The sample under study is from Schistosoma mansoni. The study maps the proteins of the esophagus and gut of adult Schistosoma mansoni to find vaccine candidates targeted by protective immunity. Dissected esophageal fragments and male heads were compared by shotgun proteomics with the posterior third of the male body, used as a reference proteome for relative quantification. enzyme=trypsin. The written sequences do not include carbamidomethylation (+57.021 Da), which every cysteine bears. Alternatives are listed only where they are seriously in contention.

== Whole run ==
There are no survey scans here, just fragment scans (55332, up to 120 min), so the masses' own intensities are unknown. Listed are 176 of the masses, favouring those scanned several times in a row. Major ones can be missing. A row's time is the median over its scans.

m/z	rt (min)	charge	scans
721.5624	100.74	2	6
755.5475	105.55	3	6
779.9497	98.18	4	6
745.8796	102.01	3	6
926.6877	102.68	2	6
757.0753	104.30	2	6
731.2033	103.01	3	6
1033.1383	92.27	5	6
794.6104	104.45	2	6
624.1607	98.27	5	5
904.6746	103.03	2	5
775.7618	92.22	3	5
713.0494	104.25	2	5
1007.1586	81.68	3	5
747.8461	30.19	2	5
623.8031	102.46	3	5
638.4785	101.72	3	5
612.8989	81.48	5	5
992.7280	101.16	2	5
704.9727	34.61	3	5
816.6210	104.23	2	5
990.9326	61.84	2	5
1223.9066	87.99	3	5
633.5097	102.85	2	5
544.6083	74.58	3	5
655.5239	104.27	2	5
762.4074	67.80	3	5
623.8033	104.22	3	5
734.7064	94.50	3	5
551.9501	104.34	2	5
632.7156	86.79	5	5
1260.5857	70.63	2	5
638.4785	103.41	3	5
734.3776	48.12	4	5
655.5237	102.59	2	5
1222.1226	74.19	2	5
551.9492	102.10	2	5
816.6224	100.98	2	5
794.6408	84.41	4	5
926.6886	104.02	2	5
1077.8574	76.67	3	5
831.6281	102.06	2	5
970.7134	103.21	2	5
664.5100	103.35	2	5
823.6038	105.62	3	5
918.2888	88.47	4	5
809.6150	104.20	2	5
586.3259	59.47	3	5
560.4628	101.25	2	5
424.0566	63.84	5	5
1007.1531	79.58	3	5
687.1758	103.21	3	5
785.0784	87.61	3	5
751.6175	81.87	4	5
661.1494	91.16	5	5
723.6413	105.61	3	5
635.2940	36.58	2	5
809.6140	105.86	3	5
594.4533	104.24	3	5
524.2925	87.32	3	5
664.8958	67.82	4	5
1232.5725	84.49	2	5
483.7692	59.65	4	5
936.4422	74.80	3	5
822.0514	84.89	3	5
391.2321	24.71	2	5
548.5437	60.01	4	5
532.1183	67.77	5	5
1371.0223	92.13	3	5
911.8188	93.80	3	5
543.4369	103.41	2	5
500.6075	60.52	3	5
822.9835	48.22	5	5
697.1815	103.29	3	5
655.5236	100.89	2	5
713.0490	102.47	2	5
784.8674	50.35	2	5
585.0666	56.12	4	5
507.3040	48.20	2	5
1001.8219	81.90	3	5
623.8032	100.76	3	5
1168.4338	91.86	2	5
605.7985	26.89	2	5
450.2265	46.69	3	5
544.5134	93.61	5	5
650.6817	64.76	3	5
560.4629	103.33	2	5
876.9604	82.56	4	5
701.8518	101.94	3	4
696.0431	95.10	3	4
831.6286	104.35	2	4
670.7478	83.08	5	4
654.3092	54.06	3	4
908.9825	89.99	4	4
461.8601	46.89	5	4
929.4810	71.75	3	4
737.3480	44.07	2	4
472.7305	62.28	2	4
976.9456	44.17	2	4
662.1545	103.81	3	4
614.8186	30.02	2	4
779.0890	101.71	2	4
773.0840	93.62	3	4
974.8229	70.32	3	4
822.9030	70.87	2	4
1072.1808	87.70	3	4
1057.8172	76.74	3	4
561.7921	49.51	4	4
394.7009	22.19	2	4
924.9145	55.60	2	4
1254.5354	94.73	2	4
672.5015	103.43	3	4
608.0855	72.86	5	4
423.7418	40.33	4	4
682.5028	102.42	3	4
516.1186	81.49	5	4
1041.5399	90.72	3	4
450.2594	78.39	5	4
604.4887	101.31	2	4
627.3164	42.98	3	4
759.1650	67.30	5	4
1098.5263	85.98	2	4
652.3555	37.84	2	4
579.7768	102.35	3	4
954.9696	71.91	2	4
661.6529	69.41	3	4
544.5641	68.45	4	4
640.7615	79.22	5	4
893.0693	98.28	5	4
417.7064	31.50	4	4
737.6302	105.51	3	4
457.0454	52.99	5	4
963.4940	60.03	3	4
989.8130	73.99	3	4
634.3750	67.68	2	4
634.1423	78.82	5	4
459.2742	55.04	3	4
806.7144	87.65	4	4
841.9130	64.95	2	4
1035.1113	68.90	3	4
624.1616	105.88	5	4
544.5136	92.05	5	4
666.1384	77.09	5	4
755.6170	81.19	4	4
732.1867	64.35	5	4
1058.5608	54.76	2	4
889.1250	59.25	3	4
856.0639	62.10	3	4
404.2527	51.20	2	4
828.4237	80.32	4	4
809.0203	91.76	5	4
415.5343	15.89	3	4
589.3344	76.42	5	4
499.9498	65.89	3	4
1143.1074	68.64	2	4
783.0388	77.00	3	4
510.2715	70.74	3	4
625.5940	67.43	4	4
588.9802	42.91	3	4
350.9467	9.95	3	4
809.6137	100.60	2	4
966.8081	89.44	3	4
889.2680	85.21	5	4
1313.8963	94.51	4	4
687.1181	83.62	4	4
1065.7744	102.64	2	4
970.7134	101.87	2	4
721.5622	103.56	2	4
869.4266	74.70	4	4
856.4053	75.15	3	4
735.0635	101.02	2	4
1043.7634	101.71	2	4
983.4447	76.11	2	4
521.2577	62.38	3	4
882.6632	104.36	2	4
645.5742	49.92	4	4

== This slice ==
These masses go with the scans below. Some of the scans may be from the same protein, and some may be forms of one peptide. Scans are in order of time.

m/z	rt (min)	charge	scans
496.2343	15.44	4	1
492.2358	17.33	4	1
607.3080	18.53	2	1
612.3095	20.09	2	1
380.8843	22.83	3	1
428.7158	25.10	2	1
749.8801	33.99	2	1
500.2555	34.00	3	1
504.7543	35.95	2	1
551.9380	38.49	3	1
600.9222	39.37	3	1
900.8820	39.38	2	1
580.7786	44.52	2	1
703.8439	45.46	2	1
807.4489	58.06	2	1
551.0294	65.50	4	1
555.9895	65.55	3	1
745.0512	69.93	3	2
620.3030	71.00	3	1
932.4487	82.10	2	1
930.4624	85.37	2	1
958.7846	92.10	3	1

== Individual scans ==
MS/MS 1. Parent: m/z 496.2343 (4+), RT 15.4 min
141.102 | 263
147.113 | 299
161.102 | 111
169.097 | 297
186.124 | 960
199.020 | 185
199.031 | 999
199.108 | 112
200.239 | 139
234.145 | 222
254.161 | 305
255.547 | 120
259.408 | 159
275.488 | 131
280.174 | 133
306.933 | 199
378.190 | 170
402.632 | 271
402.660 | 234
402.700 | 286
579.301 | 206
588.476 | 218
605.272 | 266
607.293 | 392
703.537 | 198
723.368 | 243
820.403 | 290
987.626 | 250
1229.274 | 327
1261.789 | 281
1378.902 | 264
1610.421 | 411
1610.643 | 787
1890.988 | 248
Best candidate: NVSERPHPTGQSSSM[Oxidation]HSK
Posterior probability: 60%
Fragment annotation: 147.113 = y1; 234.145 = y2; 605.272 = y5; 820.403 = b7; 186.124 = a2

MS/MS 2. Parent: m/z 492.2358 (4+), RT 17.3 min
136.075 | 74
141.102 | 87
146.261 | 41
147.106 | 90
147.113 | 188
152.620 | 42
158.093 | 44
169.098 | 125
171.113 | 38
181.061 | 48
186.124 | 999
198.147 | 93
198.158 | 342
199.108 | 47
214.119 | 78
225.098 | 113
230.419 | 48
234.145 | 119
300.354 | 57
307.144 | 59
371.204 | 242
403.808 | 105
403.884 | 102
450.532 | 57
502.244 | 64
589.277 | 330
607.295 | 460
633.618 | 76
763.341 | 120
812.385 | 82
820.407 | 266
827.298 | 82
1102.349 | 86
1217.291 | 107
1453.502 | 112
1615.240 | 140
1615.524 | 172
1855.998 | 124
Best candidate: NVSERPHPTGQSSSMHSK
Posterior probability: 90%
Fragment annotation: 147.113 = y1; 234.145 = y2; 371.204 = y3; 502.244 = y4; 589.277 = y5; 763.341 = y7; 214.119 = b2; 820.407 = b7; 186.124 = a2; 171.113 = int. PT-28; 199.108 = int. PT; 225.098 = int. HS

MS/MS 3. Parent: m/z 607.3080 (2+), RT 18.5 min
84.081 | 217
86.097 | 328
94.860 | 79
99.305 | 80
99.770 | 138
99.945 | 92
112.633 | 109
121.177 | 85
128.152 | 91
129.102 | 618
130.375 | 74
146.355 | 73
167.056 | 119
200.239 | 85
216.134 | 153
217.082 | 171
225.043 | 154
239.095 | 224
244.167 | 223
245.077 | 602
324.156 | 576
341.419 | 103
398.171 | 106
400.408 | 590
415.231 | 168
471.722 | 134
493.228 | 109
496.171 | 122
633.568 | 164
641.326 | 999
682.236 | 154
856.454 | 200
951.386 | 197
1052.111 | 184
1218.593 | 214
Best candidate: DELSKPEGNPK
Posterior probability: 99%
Fragment annotation: 244.167 = y2; 415.231 = y4; 641.326 = y6; 856.454 = y8; 245.077 = b2; 129.102 = y1-18; 217.082 = a2; 398.171 = int. PEGN; 84.081 = imm. K-17; 86.097 = imm. L/I

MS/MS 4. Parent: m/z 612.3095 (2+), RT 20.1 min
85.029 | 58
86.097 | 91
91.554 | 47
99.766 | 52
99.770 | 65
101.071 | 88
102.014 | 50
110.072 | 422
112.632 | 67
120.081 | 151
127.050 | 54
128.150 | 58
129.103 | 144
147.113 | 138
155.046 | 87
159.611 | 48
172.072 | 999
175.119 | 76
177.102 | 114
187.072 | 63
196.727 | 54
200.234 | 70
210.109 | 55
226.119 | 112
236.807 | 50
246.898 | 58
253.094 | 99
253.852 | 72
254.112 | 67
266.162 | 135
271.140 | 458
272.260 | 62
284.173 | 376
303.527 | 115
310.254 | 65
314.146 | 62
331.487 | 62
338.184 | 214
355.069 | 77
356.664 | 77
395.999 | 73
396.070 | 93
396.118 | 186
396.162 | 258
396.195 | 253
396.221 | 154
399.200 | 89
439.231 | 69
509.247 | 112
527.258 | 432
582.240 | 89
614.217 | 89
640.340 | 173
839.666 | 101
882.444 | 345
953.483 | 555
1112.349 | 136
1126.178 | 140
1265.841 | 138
Best candidate: GNVANQIGADHK
Posterior probability: 99%
Fragment annotation: 147.113 = y1; 284.173 = y2; 399.200 = y3; 527.258 = y5; 640.340 = y6; 882.444 = y8; 953.483 = y9; 172.072 = b2; 271.140 = b3; 129.103 = y1-18; 266.162 = y2-18; 509.247 = y5-18; 155.046 = b2-17; 254.112 = b3-17; 187.072 = int. AD; 253.094 = int. DH; 314.146 = int. ANQ; 86.097 = imm. L/I; 101.071 = imm. Q; 110.072 = imm. H

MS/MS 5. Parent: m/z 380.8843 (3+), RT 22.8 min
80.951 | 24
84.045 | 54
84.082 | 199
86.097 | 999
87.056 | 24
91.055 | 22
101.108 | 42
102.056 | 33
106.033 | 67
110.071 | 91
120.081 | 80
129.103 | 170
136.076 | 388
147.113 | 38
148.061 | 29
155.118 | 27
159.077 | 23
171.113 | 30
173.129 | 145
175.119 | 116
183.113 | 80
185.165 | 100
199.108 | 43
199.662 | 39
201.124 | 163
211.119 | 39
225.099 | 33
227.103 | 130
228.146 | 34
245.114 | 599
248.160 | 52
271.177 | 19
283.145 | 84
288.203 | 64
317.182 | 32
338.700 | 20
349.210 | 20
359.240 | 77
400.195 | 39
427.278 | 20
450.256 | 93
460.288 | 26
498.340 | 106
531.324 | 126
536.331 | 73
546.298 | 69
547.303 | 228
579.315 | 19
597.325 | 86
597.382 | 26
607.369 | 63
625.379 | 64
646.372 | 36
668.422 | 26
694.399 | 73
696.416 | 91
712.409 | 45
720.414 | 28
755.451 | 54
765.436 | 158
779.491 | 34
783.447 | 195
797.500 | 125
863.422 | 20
Best candidate: LADGIPNTALR
Posterior probability: 50%
Fragment annotation: 175.119 = y1; 288.203 = y2; 359.240 = y3; 460.288 = y4; 271.177 = y2-17; 86.097 = imm. L/I; 87.056 = imm. N

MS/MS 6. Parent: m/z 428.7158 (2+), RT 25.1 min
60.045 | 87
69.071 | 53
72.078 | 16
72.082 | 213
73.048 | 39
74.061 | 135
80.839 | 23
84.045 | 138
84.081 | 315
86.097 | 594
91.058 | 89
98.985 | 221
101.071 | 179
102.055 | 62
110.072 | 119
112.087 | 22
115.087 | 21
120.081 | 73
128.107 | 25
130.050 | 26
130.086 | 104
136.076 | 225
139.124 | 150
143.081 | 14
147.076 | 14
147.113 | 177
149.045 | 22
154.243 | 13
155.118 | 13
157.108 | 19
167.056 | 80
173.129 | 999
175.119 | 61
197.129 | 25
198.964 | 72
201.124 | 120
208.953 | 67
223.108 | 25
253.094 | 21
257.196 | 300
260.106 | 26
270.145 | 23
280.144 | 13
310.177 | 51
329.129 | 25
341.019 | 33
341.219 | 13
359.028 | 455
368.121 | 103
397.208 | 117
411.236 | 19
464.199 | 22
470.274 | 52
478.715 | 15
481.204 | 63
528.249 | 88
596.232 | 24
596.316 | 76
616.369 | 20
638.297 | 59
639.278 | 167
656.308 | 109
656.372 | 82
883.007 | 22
Best candidate: TVQMSYK
Posterior probability: 99%
Fragment annotation: 147.113 = y1; 310.177 = y2; 397.208 = y3; 528.249 = y4; 656.308 = y5; 201.124 = b2; 130.086 = y1-17; 638.297 = y5-18; 639.278 = y5-17; 74.061 = a1; 173.129 = a2; 60.045 = imm. S; 72.082 = imm. V; 84.045 = imm. Q-17; 84.081 = imm. K-17; 101.071 = imm. Q; 136.076 = imm. Y

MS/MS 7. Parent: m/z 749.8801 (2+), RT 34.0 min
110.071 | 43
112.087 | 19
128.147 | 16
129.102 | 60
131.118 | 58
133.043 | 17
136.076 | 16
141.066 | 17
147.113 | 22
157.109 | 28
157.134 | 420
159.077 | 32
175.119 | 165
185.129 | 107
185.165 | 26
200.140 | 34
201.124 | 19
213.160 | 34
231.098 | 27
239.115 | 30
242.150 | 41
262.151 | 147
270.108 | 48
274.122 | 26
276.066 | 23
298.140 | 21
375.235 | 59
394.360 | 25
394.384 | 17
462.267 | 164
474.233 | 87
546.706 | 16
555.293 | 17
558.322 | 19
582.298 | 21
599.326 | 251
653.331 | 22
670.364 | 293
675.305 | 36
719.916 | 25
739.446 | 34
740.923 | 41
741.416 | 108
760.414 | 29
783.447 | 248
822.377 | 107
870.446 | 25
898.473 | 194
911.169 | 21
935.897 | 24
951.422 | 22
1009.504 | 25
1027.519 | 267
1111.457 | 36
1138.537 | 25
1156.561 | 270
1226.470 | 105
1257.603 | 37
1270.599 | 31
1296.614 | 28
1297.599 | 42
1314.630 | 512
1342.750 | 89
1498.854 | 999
Best candidate: AIGTEEDLAHSSIR
Posterior probability: 99%
Fragment annotation: 175.119 = y1; 375.235 = y3; 462.267 = y4; 599.326 = y5; 670.364 = y6; 783.447 = y7; 898.473 = y8; 1027.519 = y9; 1156.561 = y10; 1257.603 = y11; 1314.630 = y12; 185.129 = b2; 242.150 = b3; 157.109 = y1-18; 582.298 = y5-17; 653.331 = y6-17; 1009.504 = y9-18; 1296.614 = y12-18; 1297.599 = y12-17; 157.134 = a2; 141.066 = int. GT-18; 159.077 = int. GT; 201.124 = int. SI; 231.098 = int. TE; 110.071 = imm. H; 112.087 = imm. R-17

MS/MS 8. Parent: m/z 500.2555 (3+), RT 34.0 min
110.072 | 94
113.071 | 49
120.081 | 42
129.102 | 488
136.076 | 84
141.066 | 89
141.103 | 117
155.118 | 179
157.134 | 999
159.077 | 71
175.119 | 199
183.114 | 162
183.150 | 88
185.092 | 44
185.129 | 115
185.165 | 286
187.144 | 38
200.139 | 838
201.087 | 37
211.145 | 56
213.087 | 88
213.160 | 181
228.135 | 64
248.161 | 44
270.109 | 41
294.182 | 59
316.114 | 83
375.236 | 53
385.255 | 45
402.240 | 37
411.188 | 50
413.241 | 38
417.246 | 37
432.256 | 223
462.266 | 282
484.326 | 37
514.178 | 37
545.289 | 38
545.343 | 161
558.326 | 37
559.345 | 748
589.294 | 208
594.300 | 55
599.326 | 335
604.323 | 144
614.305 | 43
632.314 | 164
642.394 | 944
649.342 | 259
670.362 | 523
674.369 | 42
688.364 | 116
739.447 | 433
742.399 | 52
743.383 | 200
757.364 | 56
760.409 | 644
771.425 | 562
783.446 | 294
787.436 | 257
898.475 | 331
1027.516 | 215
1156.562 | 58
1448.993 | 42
The same neutral mass as scan 7, in a different charge state and at about the same time. Recurring here: that scan's y3, y4, y5, y6, y7, y8, y9 and y10.
Best candidate: AIGTEEDLAHSSIR
Posterior probability: 99%
Fragment annotation: 175.119 = y1; 375.236 = y3; 462.266 = y4; 599.326 = y5; 670.362 = y6; 783.446 = y7; 898.475 = y8; 1027.516 = y9; 1156.562 = y10; 185.129 = b2; 157.134 = a2; 110.072 = imm. H

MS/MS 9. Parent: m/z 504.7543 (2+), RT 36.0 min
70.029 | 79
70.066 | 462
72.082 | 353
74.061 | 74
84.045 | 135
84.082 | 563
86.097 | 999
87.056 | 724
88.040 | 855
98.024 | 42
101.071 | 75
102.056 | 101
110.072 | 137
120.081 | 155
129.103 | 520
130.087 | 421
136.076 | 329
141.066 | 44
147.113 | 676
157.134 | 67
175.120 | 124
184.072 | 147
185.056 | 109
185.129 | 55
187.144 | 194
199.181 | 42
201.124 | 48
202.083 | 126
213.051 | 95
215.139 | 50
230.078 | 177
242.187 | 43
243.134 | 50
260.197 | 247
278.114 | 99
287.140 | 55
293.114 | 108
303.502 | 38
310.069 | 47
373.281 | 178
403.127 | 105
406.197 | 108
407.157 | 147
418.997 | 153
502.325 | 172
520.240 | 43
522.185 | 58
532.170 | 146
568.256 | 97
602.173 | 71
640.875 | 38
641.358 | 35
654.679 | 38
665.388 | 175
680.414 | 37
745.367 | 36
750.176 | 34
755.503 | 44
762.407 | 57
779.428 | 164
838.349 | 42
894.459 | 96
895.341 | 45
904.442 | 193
Best candidate: NDNYELIK
Posterior probability: 99%
Fragment annotation: 147.113 = y1; 260.197 = y2; 373.281 = y3; 502.325 = y4; 665.388 = y5; 779.428 = y6; 894.459 = y7; 230.078 = b2; 129.103 = y1-18; 130.087 = y1-17; 242.187 = y2-18; 762.407 = y6-17; 213.051 = b2-17; 87.056 = a1; 202.083 = a2; 215.139 = int. EL-28; 243.134 = int. EL; 278.114 = int. NY; 293.114 = int. YE; 406.197 = int. YEL; 407.157 = int. NYE; 520.240 = int. NYEL; 522.185 = int. DNYE; 84.045 = imm. E-18; 84.082 = imm. K-17; 86.097 = imm. L/I; 88.040 = imm. D; 102.056 = imm. E; 136.076 = imm. Y

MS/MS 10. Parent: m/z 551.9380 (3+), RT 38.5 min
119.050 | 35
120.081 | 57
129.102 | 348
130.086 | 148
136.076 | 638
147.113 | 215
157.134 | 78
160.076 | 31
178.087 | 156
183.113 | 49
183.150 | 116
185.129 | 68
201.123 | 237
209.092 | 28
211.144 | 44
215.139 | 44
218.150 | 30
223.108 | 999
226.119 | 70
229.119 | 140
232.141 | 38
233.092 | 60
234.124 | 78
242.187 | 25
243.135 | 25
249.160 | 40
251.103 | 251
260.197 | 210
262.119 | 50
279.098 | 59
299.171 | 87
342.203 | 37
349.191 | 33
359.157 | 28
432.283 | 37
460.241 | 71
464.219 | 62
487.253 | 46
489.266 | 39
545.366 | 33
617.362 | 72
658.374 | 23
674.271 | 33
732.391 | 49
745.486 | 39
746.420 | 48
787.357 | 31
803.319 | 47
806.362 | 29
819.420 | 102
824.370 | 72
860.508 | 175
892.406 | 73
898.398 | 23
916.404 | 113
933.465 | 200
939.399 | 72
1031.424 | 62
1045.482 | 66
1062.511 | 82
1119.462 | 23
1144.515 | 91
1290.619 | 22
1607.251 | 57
Best candidate: SYIDLENSDKNDLK
Posterior probability: 99%
Fragment annotation: 147.113 = y1; 260.197 = y2; 489.266 = y4; 617.362 = y5; 732.391 = y6; 819.420 = y7; 933.465 = y8; 1062.511 = y9; 1290.619 = y11; 251.103 = b2; 129.102 = y1-18; 130.086 = y1-17; 242.187 = y2-18; 1045.482 = y9-17; 233.092 = b2-18; 223.108 = a2; 201.123 = int. ID-28; 215.139 = int. LE-28; 229.119 = int. ID; 243.135 = int. LE; 342.203 = int. IDL; 136.076 = imm. Y
Probable co-eluting peptide: DKDSLITLAK, 2+, precursor 552.32. Ions: 218.150 = y2; 359.157 = b3; 432.283 = y4; 545.366 = y5; 745.486 = y7; 860.508 = y8

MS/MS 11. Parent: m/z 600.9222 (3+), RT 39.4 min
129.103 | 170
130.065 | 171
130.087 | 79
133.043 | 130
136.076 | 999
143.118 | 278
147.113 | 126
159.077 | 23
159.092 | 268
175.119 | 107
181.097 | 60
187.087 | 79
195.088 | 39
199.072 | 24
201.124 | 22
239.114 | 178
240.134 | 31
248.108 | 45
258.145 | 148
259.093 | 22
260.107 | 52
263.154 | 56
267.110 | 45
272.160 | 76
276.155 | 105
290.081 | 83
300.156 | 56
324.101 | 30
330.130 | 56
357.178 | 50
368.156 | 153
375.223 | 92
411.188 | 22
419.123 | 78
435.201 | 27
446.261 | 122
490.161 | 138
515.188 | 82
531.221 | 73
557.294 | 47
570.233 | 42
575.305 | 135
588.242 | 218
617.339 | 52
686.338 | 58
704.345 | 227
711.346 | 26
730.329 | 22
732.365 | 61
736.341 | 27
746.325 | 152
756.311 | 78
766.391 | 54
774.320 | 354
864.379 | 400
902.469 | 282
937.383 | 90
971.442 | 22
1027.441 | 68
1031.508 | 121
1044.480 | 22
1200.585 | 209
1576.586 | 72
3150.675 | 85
Best candidate: THEYGWYCEEAVEK
Posterior probability: 99%
Fragment annotation: 147.113 = y1; 276.155 = y2; 375.223 = y3; 446.261 = y4; 575.305 = y5; 704.345 = y6; 864.379 = y7; 1027.441 = y8; 239.114 = b2; 368.156 = b3; 531.221 = b4; 588.242 = b5; 774.320 = b6; 937.383 = b7; 129.103 = y1-18; 130.087 = y1-17; 258.145 = y2-18; 557.294 = y5-18; 686.338 = y6-18; 570.233 = b5-18; 756.311 = b6-18; 746.325 = a6; 259.093 = int. EE; 267.110 = int. HE; 290.081 = int. CE; 300.156 = int. EAV; 324.101 = int. YC; 330.130 = int. EEA; 419.123 = int. CEE; 490.161 = int. CEEA; 133.043 = imm. C(cam); 136.076 = imm. Y; 159.092 = imm. W

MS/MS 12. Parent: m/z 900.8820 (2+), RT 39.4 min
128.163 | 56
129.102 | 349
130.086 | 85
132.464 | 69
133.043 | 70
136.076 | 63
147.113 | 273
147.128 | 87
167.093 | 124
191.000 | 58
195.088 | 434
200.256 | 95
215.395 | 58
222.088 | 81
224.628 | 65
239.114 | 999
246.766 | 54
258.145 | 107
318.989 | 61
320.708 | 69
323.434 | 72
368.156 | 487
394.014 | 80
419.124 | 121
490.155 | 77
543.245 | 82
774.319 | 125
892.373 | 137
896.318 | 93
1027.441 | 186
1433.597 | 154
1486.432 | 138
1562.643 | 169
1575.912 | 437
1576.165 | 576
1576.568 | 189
Same neutral mass as scan 11, at another charge and at about the same time. The peaks in common include that scan's b2, b3, b6, y1 and y8.
Best candidate: THEYGWYCEEAVEK
Posterior probability: 90%
Fragment annotation: 147.113 = y1; 1027.441 = y8; 1433.597 = y11; 1562.643 = y12; 239.114 = b2; 368.156 = b3; 774.319 = b6; 129.102 = y1-18; 130.086 = y1-17; 258.145 = y2-18; 892.373 = precursor-17^2+; 419.124 = int. CEE; 133.043 = imm. C(cam); 136.076 = imm. Y

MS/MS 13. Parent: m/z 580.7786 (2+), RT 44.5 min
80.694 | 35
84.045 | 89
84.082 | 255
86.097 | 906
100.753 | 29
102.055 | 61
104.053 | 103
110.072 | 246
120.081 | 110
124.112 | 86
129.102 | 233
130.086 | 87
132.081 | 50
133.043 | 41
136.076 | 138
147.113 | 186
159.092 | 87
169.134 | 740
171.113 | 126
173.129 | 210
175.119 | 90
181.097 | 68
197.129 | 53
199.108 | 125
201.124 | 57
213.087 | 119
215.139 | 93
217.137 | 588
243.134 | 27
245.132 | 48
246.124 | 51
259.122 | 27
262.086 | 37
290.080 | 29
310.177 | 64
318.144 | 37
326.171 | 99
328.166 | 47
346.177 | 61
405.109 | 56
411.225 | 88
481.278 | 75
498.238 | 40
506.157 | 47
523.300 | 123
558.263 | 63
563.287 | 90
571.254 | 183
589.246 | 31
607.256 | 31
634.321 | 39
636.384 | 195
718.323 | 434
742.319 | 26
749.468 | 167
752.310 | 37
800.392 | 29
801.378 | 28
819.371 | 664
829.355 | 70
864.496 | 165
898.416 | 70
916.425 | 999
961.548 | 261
Best candidate: IMPTFCTYK
Posterior probability: 99%
Fragment annotation: 147.113 = y1; 310.177 = y2; 411.225 = y3; 571.254 = y4; 718.323 = y5; 819.371 = y6; 916.425 = y7; 245.132 = b2; 129.102 = y1-18; 130.086 = y1-17; 898.416 = y7-18; 217.137 = a2; 171.113 = int. PT-28; 181.097 = int. PT-18; 199.108 = int. PT; 262.086 = int. CT; 328.166 = int. PTF-18; 346.177 = int. PTF; 607.256 = int. PTFCT; 84.082 = imm. K-17; 86.097 = imm. L/I; 104.053 = imm. M; 120.081 = imm. F; 133.043 = imm. C(cam); 136.076 = imm. Y
Probable co-eluting peptide: SLPDILYGKR, 2+, precursor 581.34. Ions: 175.119 = y1; 201.124 = b2; 523.300 = y4; 636.384 = y5; 749.468 = y6; 864.496 = y7; 961.548 = y8

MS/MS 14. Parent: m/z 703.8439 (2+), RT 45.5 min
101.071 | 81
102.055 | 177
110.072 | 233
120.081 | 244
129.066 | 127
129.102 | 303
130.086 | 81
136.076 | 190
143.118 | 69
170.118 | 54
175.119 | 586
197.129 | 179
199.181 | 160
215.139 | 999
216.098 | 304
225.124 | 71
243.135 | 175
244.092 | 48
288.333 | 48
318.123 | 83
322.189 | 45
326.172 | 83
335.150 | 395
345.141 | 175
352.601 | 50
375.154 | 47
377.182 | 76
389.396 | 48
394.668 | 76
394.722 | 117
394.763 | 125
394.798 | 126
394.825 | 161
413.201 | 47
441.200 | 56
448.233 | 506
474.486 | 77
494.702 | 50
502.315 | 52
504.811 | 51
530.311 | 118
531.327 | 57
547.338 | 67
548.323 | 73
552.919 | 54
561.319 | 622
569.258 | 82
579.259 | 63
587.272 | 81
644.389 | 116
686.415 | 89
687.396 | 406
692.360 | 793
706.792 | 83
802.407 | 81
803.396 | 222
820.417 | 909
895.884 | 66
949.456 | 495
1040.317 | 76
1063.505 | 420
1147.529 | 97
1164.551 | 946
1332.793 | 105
Best candidate: EITNEQMLLCR
Posterior probability: 99%
Fragment annotation: 175.119 = y1; 335.150 = y2; 448.233 = y3; 561.319 = y4; 692.360 = y5; 820.417 = y6; 949.456 = y7; 1063.505 = y8; 1164.551 = y9; 243.135 = b2; 587.272 = b5; 318.123 = y2-17; 803.396 = y6-17; 1147.529 = y9-17; 225.124 = b2-18; 326.172 = b3-18; 441.200 = b4-17; 569.258 = b5-18; 102.055 = a1; 215.139 = a2; 216.098 = int. TN; 244.092 = int. NE; 345.141 = int. TNE; 101.071 = imm. Q

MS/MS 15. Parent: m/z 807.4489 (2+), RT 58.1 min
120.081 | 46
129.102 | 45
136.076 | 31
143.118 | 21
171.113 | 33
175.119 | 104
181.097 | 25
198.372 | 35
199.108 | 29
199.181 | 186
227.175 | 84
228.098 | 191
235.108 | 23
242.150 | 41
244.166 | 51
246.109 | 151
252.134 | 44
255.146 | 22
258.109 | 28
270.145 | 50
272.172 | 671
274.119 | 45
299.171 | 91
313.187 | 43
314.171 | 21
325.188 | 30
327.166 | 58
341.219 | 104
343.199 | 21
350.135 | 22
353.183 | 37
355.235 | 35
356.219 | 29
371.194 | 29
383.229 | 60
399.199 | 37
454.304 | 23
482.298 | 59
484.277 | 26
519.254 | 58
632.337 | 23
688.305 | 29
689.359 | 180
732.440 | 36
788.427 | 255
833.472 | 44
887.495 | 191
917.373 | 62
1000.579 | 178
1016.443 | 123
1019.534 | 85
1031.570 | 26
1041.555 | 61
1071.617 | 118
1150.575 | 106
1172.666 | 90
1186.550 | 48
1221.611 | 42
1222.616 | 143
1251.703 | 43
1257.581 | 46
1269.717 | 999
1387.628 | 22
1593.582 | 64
Best candidate: SGTVPTALVVGLGEASR
Posterior probability: 99%
Fragment annotation: 175.119 = y1; 519.254 = y5; 632.337 = y6; 689.359 = y7; 788.427 = y8; 887.495 = y9; 1000.579 = y10; 1071.617 = y11; 1172.666 = y12; 1269.717 = y13; 246.109 = b3; 1251.703 = y13-18; 228.098 = b3-18; 327.166 = b4-18; 143.118 = int. GL-28; 171.113 = int. GL; 181.097 = int. PT-18; 199.108 = int. PT; 252.134 = int. PTA-18; 258.109 = int. GEA; 270.145 = int. PTA; 371.194 = int. LGEA; 383.229 = int. PTAL; 482.298 = int. PTALV
Probable co-eluting peptide: LIEAGIVNDWDDPR, 2+, precursor 806.90. Ions: 227.175 = b2; 272.172 = y2; 356.219 = b3; 484.277 = b5; 688.305 = y5; 917.373 = y7; 1016.443 = y8; 1186.550 = y10; 1257.581 = y11

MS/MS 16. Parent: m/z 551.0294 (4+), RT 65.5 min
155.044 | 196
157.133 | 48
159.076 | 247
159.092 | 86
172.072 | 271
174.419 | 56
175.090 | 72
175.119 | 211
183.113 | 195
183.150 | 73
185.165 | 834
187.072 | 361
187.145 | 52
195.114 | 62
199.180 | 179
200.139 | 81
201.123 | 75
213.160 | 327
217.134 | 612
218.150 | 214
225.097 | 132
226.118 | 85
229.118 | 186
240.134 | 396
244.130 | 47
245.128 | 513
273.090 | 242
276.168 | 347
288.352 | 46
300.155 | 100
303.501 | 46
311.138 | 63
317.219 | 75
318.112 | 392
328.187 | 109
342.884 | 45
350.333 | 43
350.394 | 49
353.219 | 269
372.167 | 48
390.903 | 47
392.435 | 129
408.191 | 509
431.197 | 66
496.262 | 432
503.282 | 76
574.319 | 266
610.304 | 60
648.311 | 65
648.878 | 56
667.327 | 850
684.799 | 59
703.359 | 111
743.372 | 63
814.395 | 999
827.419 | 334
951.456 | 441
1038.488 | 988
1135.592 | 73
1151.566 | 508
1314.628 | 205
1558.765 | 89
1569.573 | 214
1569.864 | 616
Best candidate: VLDAMLPFYISHFGNPHSR
Posterior probability: 99%
Fragment annotation: 175.119 = y1; 496.262 = y4; 610.304 = y5; 667.327 = y6; 814.395 = y7; 951.456 = y8; 1038.488 = y9; 1151.566 = y10; 1314.628 = y11; 1558.765 = y13; 213.160 = b2; 328.187 = b3; 827.419 = y14-18^2+; 185.165 = a2; 159.076 = int. DA-28; 172.072 = int. GN; 183.113 = int. IS-18; 187.072 = int. DA; 201.123 = int. IS; 217.134 = int. PF-28; 225.097 = int. SH; 229.118 = int. LD; 245.128 = int. PF; 300.155 = int. LDA; 311.138 = int. FY; 318.112 = int. DAM; 372.167 = int. SHF; 408.191 = int. PFY; 431.197 = int. LDAM

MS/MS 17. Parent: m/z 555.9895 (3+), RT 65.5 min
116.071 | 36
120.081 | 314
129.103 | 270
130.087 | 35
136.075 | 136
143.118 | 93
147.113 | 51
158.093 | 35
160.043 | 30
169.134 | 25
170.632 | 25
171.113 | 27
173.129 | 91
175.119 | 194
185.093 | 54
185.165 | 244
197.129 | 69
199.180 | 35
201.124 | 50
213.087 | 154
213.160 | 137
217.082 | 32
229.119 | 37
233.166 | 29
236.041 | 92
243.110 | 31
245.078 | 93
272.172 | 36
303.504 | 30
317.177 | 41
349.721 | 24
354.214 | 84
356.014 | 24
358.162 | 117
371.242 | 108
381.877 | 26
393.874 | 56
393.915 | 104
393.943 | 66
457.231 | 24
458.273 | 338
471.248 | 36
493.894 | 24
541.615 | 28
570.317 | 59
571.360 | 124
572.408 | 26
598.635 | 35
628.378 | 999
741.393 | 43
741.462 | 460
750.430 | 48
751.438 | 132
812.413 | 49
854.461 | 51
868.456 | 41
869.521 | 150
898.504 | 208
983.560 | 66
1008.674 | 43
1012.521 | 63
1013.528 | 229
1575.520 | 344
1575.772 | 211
Best candidate: IVIDEINGALGISPVR
Posterior probability: 99%
Fragment annotation: 175.119 = y1; 371.242 = y3; 458.273 = y4; 571.360 = y5; 628.378 = y6; 741.462 = y7; 869.521 = y9; 983.560 = y10; 213.160 = b2; 570.317 = b5; 854.461 = b8; 158.093 = y1-17; 354.214 = y3-17; 185.165 = a2; 143.118 = int. LG-28; 169.134 = int. PV-28; 171.113 = int. LG; 173.129 = int. IS-28; 185.093 = int. SP; 197.129 = int. PV; 201.124 = int. IS; 217.082 = int. DE-28; 229.119 = int. ID; 243.110 = int. NGA; 245.078 = int. DE; 358.162 = int. IDE; 457.231 = int. VIDE; 471.248 = int. IDEI

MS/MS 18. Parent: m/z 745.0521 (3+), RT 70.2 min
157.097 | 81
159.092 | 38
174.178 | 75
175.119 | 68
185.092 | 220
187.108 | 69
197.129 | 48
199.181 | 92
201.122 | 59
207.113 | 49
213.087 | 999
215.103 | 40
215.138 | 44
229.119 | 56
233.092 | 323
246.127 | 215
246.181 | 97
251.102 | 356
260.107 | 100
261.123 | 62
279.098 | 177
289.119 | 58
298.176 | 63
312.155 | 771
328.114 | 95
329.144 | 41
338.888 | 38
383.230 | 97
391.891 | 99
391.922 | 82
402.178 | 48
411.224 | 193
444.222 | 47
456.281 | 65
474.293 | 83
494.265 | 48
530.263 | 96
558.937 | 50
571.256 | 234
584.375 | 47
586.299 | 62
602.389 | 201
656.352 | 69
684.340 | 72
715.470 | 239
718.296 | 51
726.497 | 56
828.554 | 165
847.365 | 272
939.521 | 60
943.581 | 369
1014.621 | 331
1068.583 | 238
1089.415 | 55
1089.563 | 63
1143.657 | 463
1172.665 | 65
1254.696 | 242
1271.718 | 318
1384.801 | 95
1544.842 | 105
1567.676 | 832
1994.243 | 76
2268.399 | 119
Best candidate: YDPDVVCLQEADIIKDIVK
Posterior probability: 99%
Fragment annotation: 246.181 = y2; 474.293 = y4; 602.389 = y5; 715.470 = y6; 828.554 = y7; 943.581 = y8; 1014.621 = y9; 1143.657 = y10; 1271.718 = y11; 1384.801 = y12; 1544.842 = y13; 279.098 = b2; 456.281 = y4-18; 584.375 = y5-18; 1254.696 = y11-17; 251.102 = a2; 312.155 = int. PDV; 328.114 = int. DPD; 329.144 = int. QEA; 402.178 = int. CLQ; 411.224 = int. PDVV; 571.256 = int. PDVVC; 684.340 = int. PDVVCL

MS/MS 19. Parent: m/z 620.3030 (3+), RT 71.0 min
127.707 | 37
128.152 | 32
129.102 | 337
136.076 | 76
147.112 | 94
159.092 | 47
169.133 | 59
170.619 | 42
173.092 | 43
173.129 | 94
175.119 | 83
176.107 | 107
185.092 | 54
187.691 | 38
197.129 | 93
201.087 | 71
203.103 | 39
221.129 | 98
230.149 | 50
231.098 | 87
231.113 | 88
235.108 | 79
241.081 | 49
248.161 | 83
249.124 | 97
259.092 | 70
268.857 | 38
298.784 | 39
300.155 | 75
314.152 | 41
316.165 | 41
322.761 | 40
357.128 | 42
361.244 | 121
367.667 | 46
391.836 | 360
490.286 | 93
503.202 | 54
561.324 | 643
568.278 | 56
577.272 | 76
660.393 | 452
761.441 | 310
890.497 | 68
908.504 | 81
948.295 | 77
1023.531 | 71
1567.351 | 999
Best candidate: FTTEEEVDFTVAELTK
Posterior probability: 99%
Fragment annotation: 147.112 = y1; 248.161 = y2; 361.244 = y3; 490.286 = y4; 561.324 = y5; 660.393 = y6; 761.441 = y7; 908.504 = y8; 1023.531 = y9; 249.124 = b2; 129.102 = y1-18; 230.149 = y2-18; 890.497 = y8-18; 231.113 = b2-18; 221.129 = a2; 173.092 = int. AE-28; 185.092 = int. TT-18; 201.087 = int. AE; 203.103 = int. TT; 231.098 = int. TE; 241.081 = int. EE-18; 259.092 = int. EE; 300.155 = int. VAE

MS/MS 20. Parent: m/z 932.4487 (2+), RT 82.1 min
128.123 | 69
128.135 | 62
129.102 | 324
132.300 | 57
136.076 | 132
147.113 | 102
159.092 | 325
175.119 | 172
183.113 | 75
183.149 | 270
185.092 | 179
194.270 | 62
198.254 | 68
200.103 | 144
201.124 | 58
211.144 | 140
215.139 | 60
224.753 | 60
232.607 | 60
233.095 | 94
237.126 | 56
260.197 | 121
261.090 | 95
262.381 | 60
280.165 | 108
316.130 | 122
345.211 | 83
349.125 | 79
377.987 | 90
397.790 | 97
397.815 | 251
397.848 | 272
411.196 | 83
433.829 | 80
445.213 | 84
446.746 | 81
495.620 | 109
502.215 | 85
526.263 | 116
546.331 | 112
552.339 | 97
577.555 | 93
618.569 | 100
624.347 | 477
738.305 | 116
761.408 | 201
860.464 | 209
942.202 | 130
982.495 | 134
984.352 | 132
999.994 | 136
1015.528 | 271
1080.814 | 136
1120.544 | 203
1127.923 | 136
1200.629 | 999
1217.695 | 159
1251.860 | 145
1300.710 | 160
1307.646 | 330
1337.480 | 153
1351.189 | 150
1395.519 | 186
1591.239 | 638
Best candidate: EMSPLWEMVSEGIDIK
Posterior probability: 90%
Fragment annotation: 147.113 = y1; 260.197 = y2; 761.408 = y7; 860.464 = y8; 1120.544 = y10; 261.090 = b2; 129.102 = y1-18; 233.095 = a2; 159.092 = imm. W

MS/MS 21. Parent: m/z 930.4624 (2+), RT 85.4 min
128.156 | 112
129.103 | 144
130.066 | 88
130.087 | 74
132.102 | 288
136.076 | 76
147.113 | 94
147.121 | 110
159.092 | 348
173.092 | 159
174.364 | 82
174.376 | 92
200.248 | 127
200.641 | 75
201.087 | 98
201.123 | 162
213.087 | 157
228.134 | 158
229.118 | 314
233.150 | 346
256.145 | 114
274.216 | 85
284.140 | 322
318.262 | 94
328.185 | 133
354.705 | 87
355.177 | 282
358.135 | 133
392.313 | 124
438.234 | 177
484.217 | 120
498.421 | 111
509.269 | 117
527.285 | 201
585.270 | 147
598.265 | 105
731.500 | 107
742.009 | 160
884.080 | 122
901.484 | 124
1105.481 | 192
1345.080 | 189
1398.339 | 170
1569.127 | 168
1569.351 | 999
Best candidate: EVVQAFLNENPWAETL
Posterior probability: 90%
Fragment annotation: 132.102 = y1; 233.150 = y2; 229.118 = b2; 328.185 = b3; 527.285 = b5; 901.484 = b8; 438.234 = b4-18; 509.269 = b5-18; 201.123 = a2; 355.177 = int. PWA; 358.135 = int. NEN; 484.217 = int. PWAE; 585.270 = int. PWAET; 159.092 = imm. W

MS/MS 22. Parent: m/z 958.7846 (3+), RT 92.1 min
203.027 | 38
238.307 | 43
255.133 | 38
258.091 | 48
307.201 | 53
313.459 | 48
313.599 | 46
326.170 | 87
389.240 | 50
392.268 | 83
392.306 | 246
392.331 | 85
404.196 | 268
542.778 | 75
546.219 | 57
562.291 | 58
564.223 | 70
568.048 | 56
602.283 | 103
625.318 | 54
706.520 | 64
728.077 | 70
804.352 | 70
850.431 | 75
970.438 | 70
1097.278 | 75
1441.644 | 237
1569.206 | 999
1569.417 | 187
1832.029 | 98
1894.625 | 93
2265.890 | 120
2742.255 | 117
Best candidate: IMQWNMLAQGFIPLDEFIYCPCK
Posterior probability: 60%
Fragment annotation: 404.196 = y3; 564.223 = y4; 1441.644 = y11; 804.352 = b6; 546.219 = y4-18

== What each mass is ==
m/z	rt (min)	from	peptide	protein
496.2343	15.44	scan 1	NVSERPHPTGQSSSM[Oxidation]HSK (uncertain)	Putative ribonucleic acid binding protein S1 (G4VJB4), if the peptide is right
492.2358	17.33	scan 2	NVSERPHPTGQSSSMHSK	Putative ribonucleic acid binding protein S1 (G4VJB4)
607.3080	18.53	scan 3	DELSKPEGNPK	Putative ribonucleic acid binding protein S1 (G4VJB4)
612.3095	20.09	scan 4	GNVANQIGADHK	cysteine desulfurase (G4LZ70)
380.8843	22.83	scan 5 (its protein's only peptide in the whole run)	LADGIPNTALR (only a guess)	Cyclin-dependent kinase 20 (A0A5K4EIB1), if the peptide is right (rests on one peptide)
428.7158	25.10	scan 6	TVQMSYK	Putative ribonucleic acid binding protein S1 (G4VJB4)
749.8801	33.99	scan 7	AIGTEEDLAHSSIR	cysteine desulfurase (G4LZ70)
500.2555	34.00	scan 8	AIGTEEDLAHSSIR	cysteine desulfurase (G4LZ70)
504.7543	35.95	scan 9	NDNYELIK	Nocturnin (A0A3Q0KJY7)
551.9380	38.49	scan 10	SYIDLENSDKNDLK	Nocturnin (A0A3Q0KJY7)
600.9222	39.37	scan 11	THEYGWYCEEAVEK	cysteine desulfurase (G4LZ70)
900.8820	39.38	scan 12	THEYGWYCEEAVEK	cysteine desulfurase (G4LZ70)
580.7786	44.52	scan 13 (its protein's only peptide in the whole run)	IMPTFCTYK	ZP domain-containing protein (A0A5K4EZT2) (rests on one peptide)
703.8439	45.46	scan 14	EITNEQMLLCR	Acyl-CoA dehydrogenase (A0A3Q0KKH5)
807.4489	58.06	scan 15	SGTVPTALVVGLGEASR	cysteine desulfurase (G4LZ70)
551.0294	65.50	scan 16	VLDAMLPFYISHFGNPHSR	cysteine desulfurase (G4LZ70)
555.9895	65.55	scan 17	IVIDEINGALGISPVR	Calponin-homology (CH) domain-containing protein (A0A5K4F327)
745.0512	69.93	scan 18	YDPDVVCLQEADIIKDIVK	Nocturnin (A0A3Q0KJY7)
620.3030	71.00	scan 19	FTTEEEVDFTVAELTK	cysteine desulfurase (G4LZ70)
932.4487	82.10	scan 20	EMSPLWEMVSEGIDIK	cysteine desulfurase (G4LZ70)
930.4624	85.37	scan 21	EVVQAFLNENPWAETL	E3 ubiquitin-protein ligase CHIP (A0A3Q0KS20)
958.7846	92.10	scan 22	IMQWNMLAQGFIPLDEFIYCPCK (uncertain)	Nocturnin (A0A3Q0KJY7), if the peptide is right

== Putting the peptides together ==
- Scans 2, 3 and 6: 3 peptides of Putative ribonucleic acid binding protein S1 (G4VJB4). These scans cover residues 105-122, 127-133 and 152-162 of its 527 residues. Scan 1 may belong here too.
- Scans 4, 7, 8, 11, 12, 15, 16, 19 and 20: 7 peptides of cysteine desulfurase (G4LZ70). These scans cover residues 60-92, 95-106, 280-296, 381-394, 400-415 and 422-437 of its 444 residues.
- Scans 9, 10 and 18: 3 peptides of Nocturnin (A0A3Q0KJY7). These scans cover residues 14-27, 70-88 and 129-136 of its 338 residues. Scan 22 may belong here too.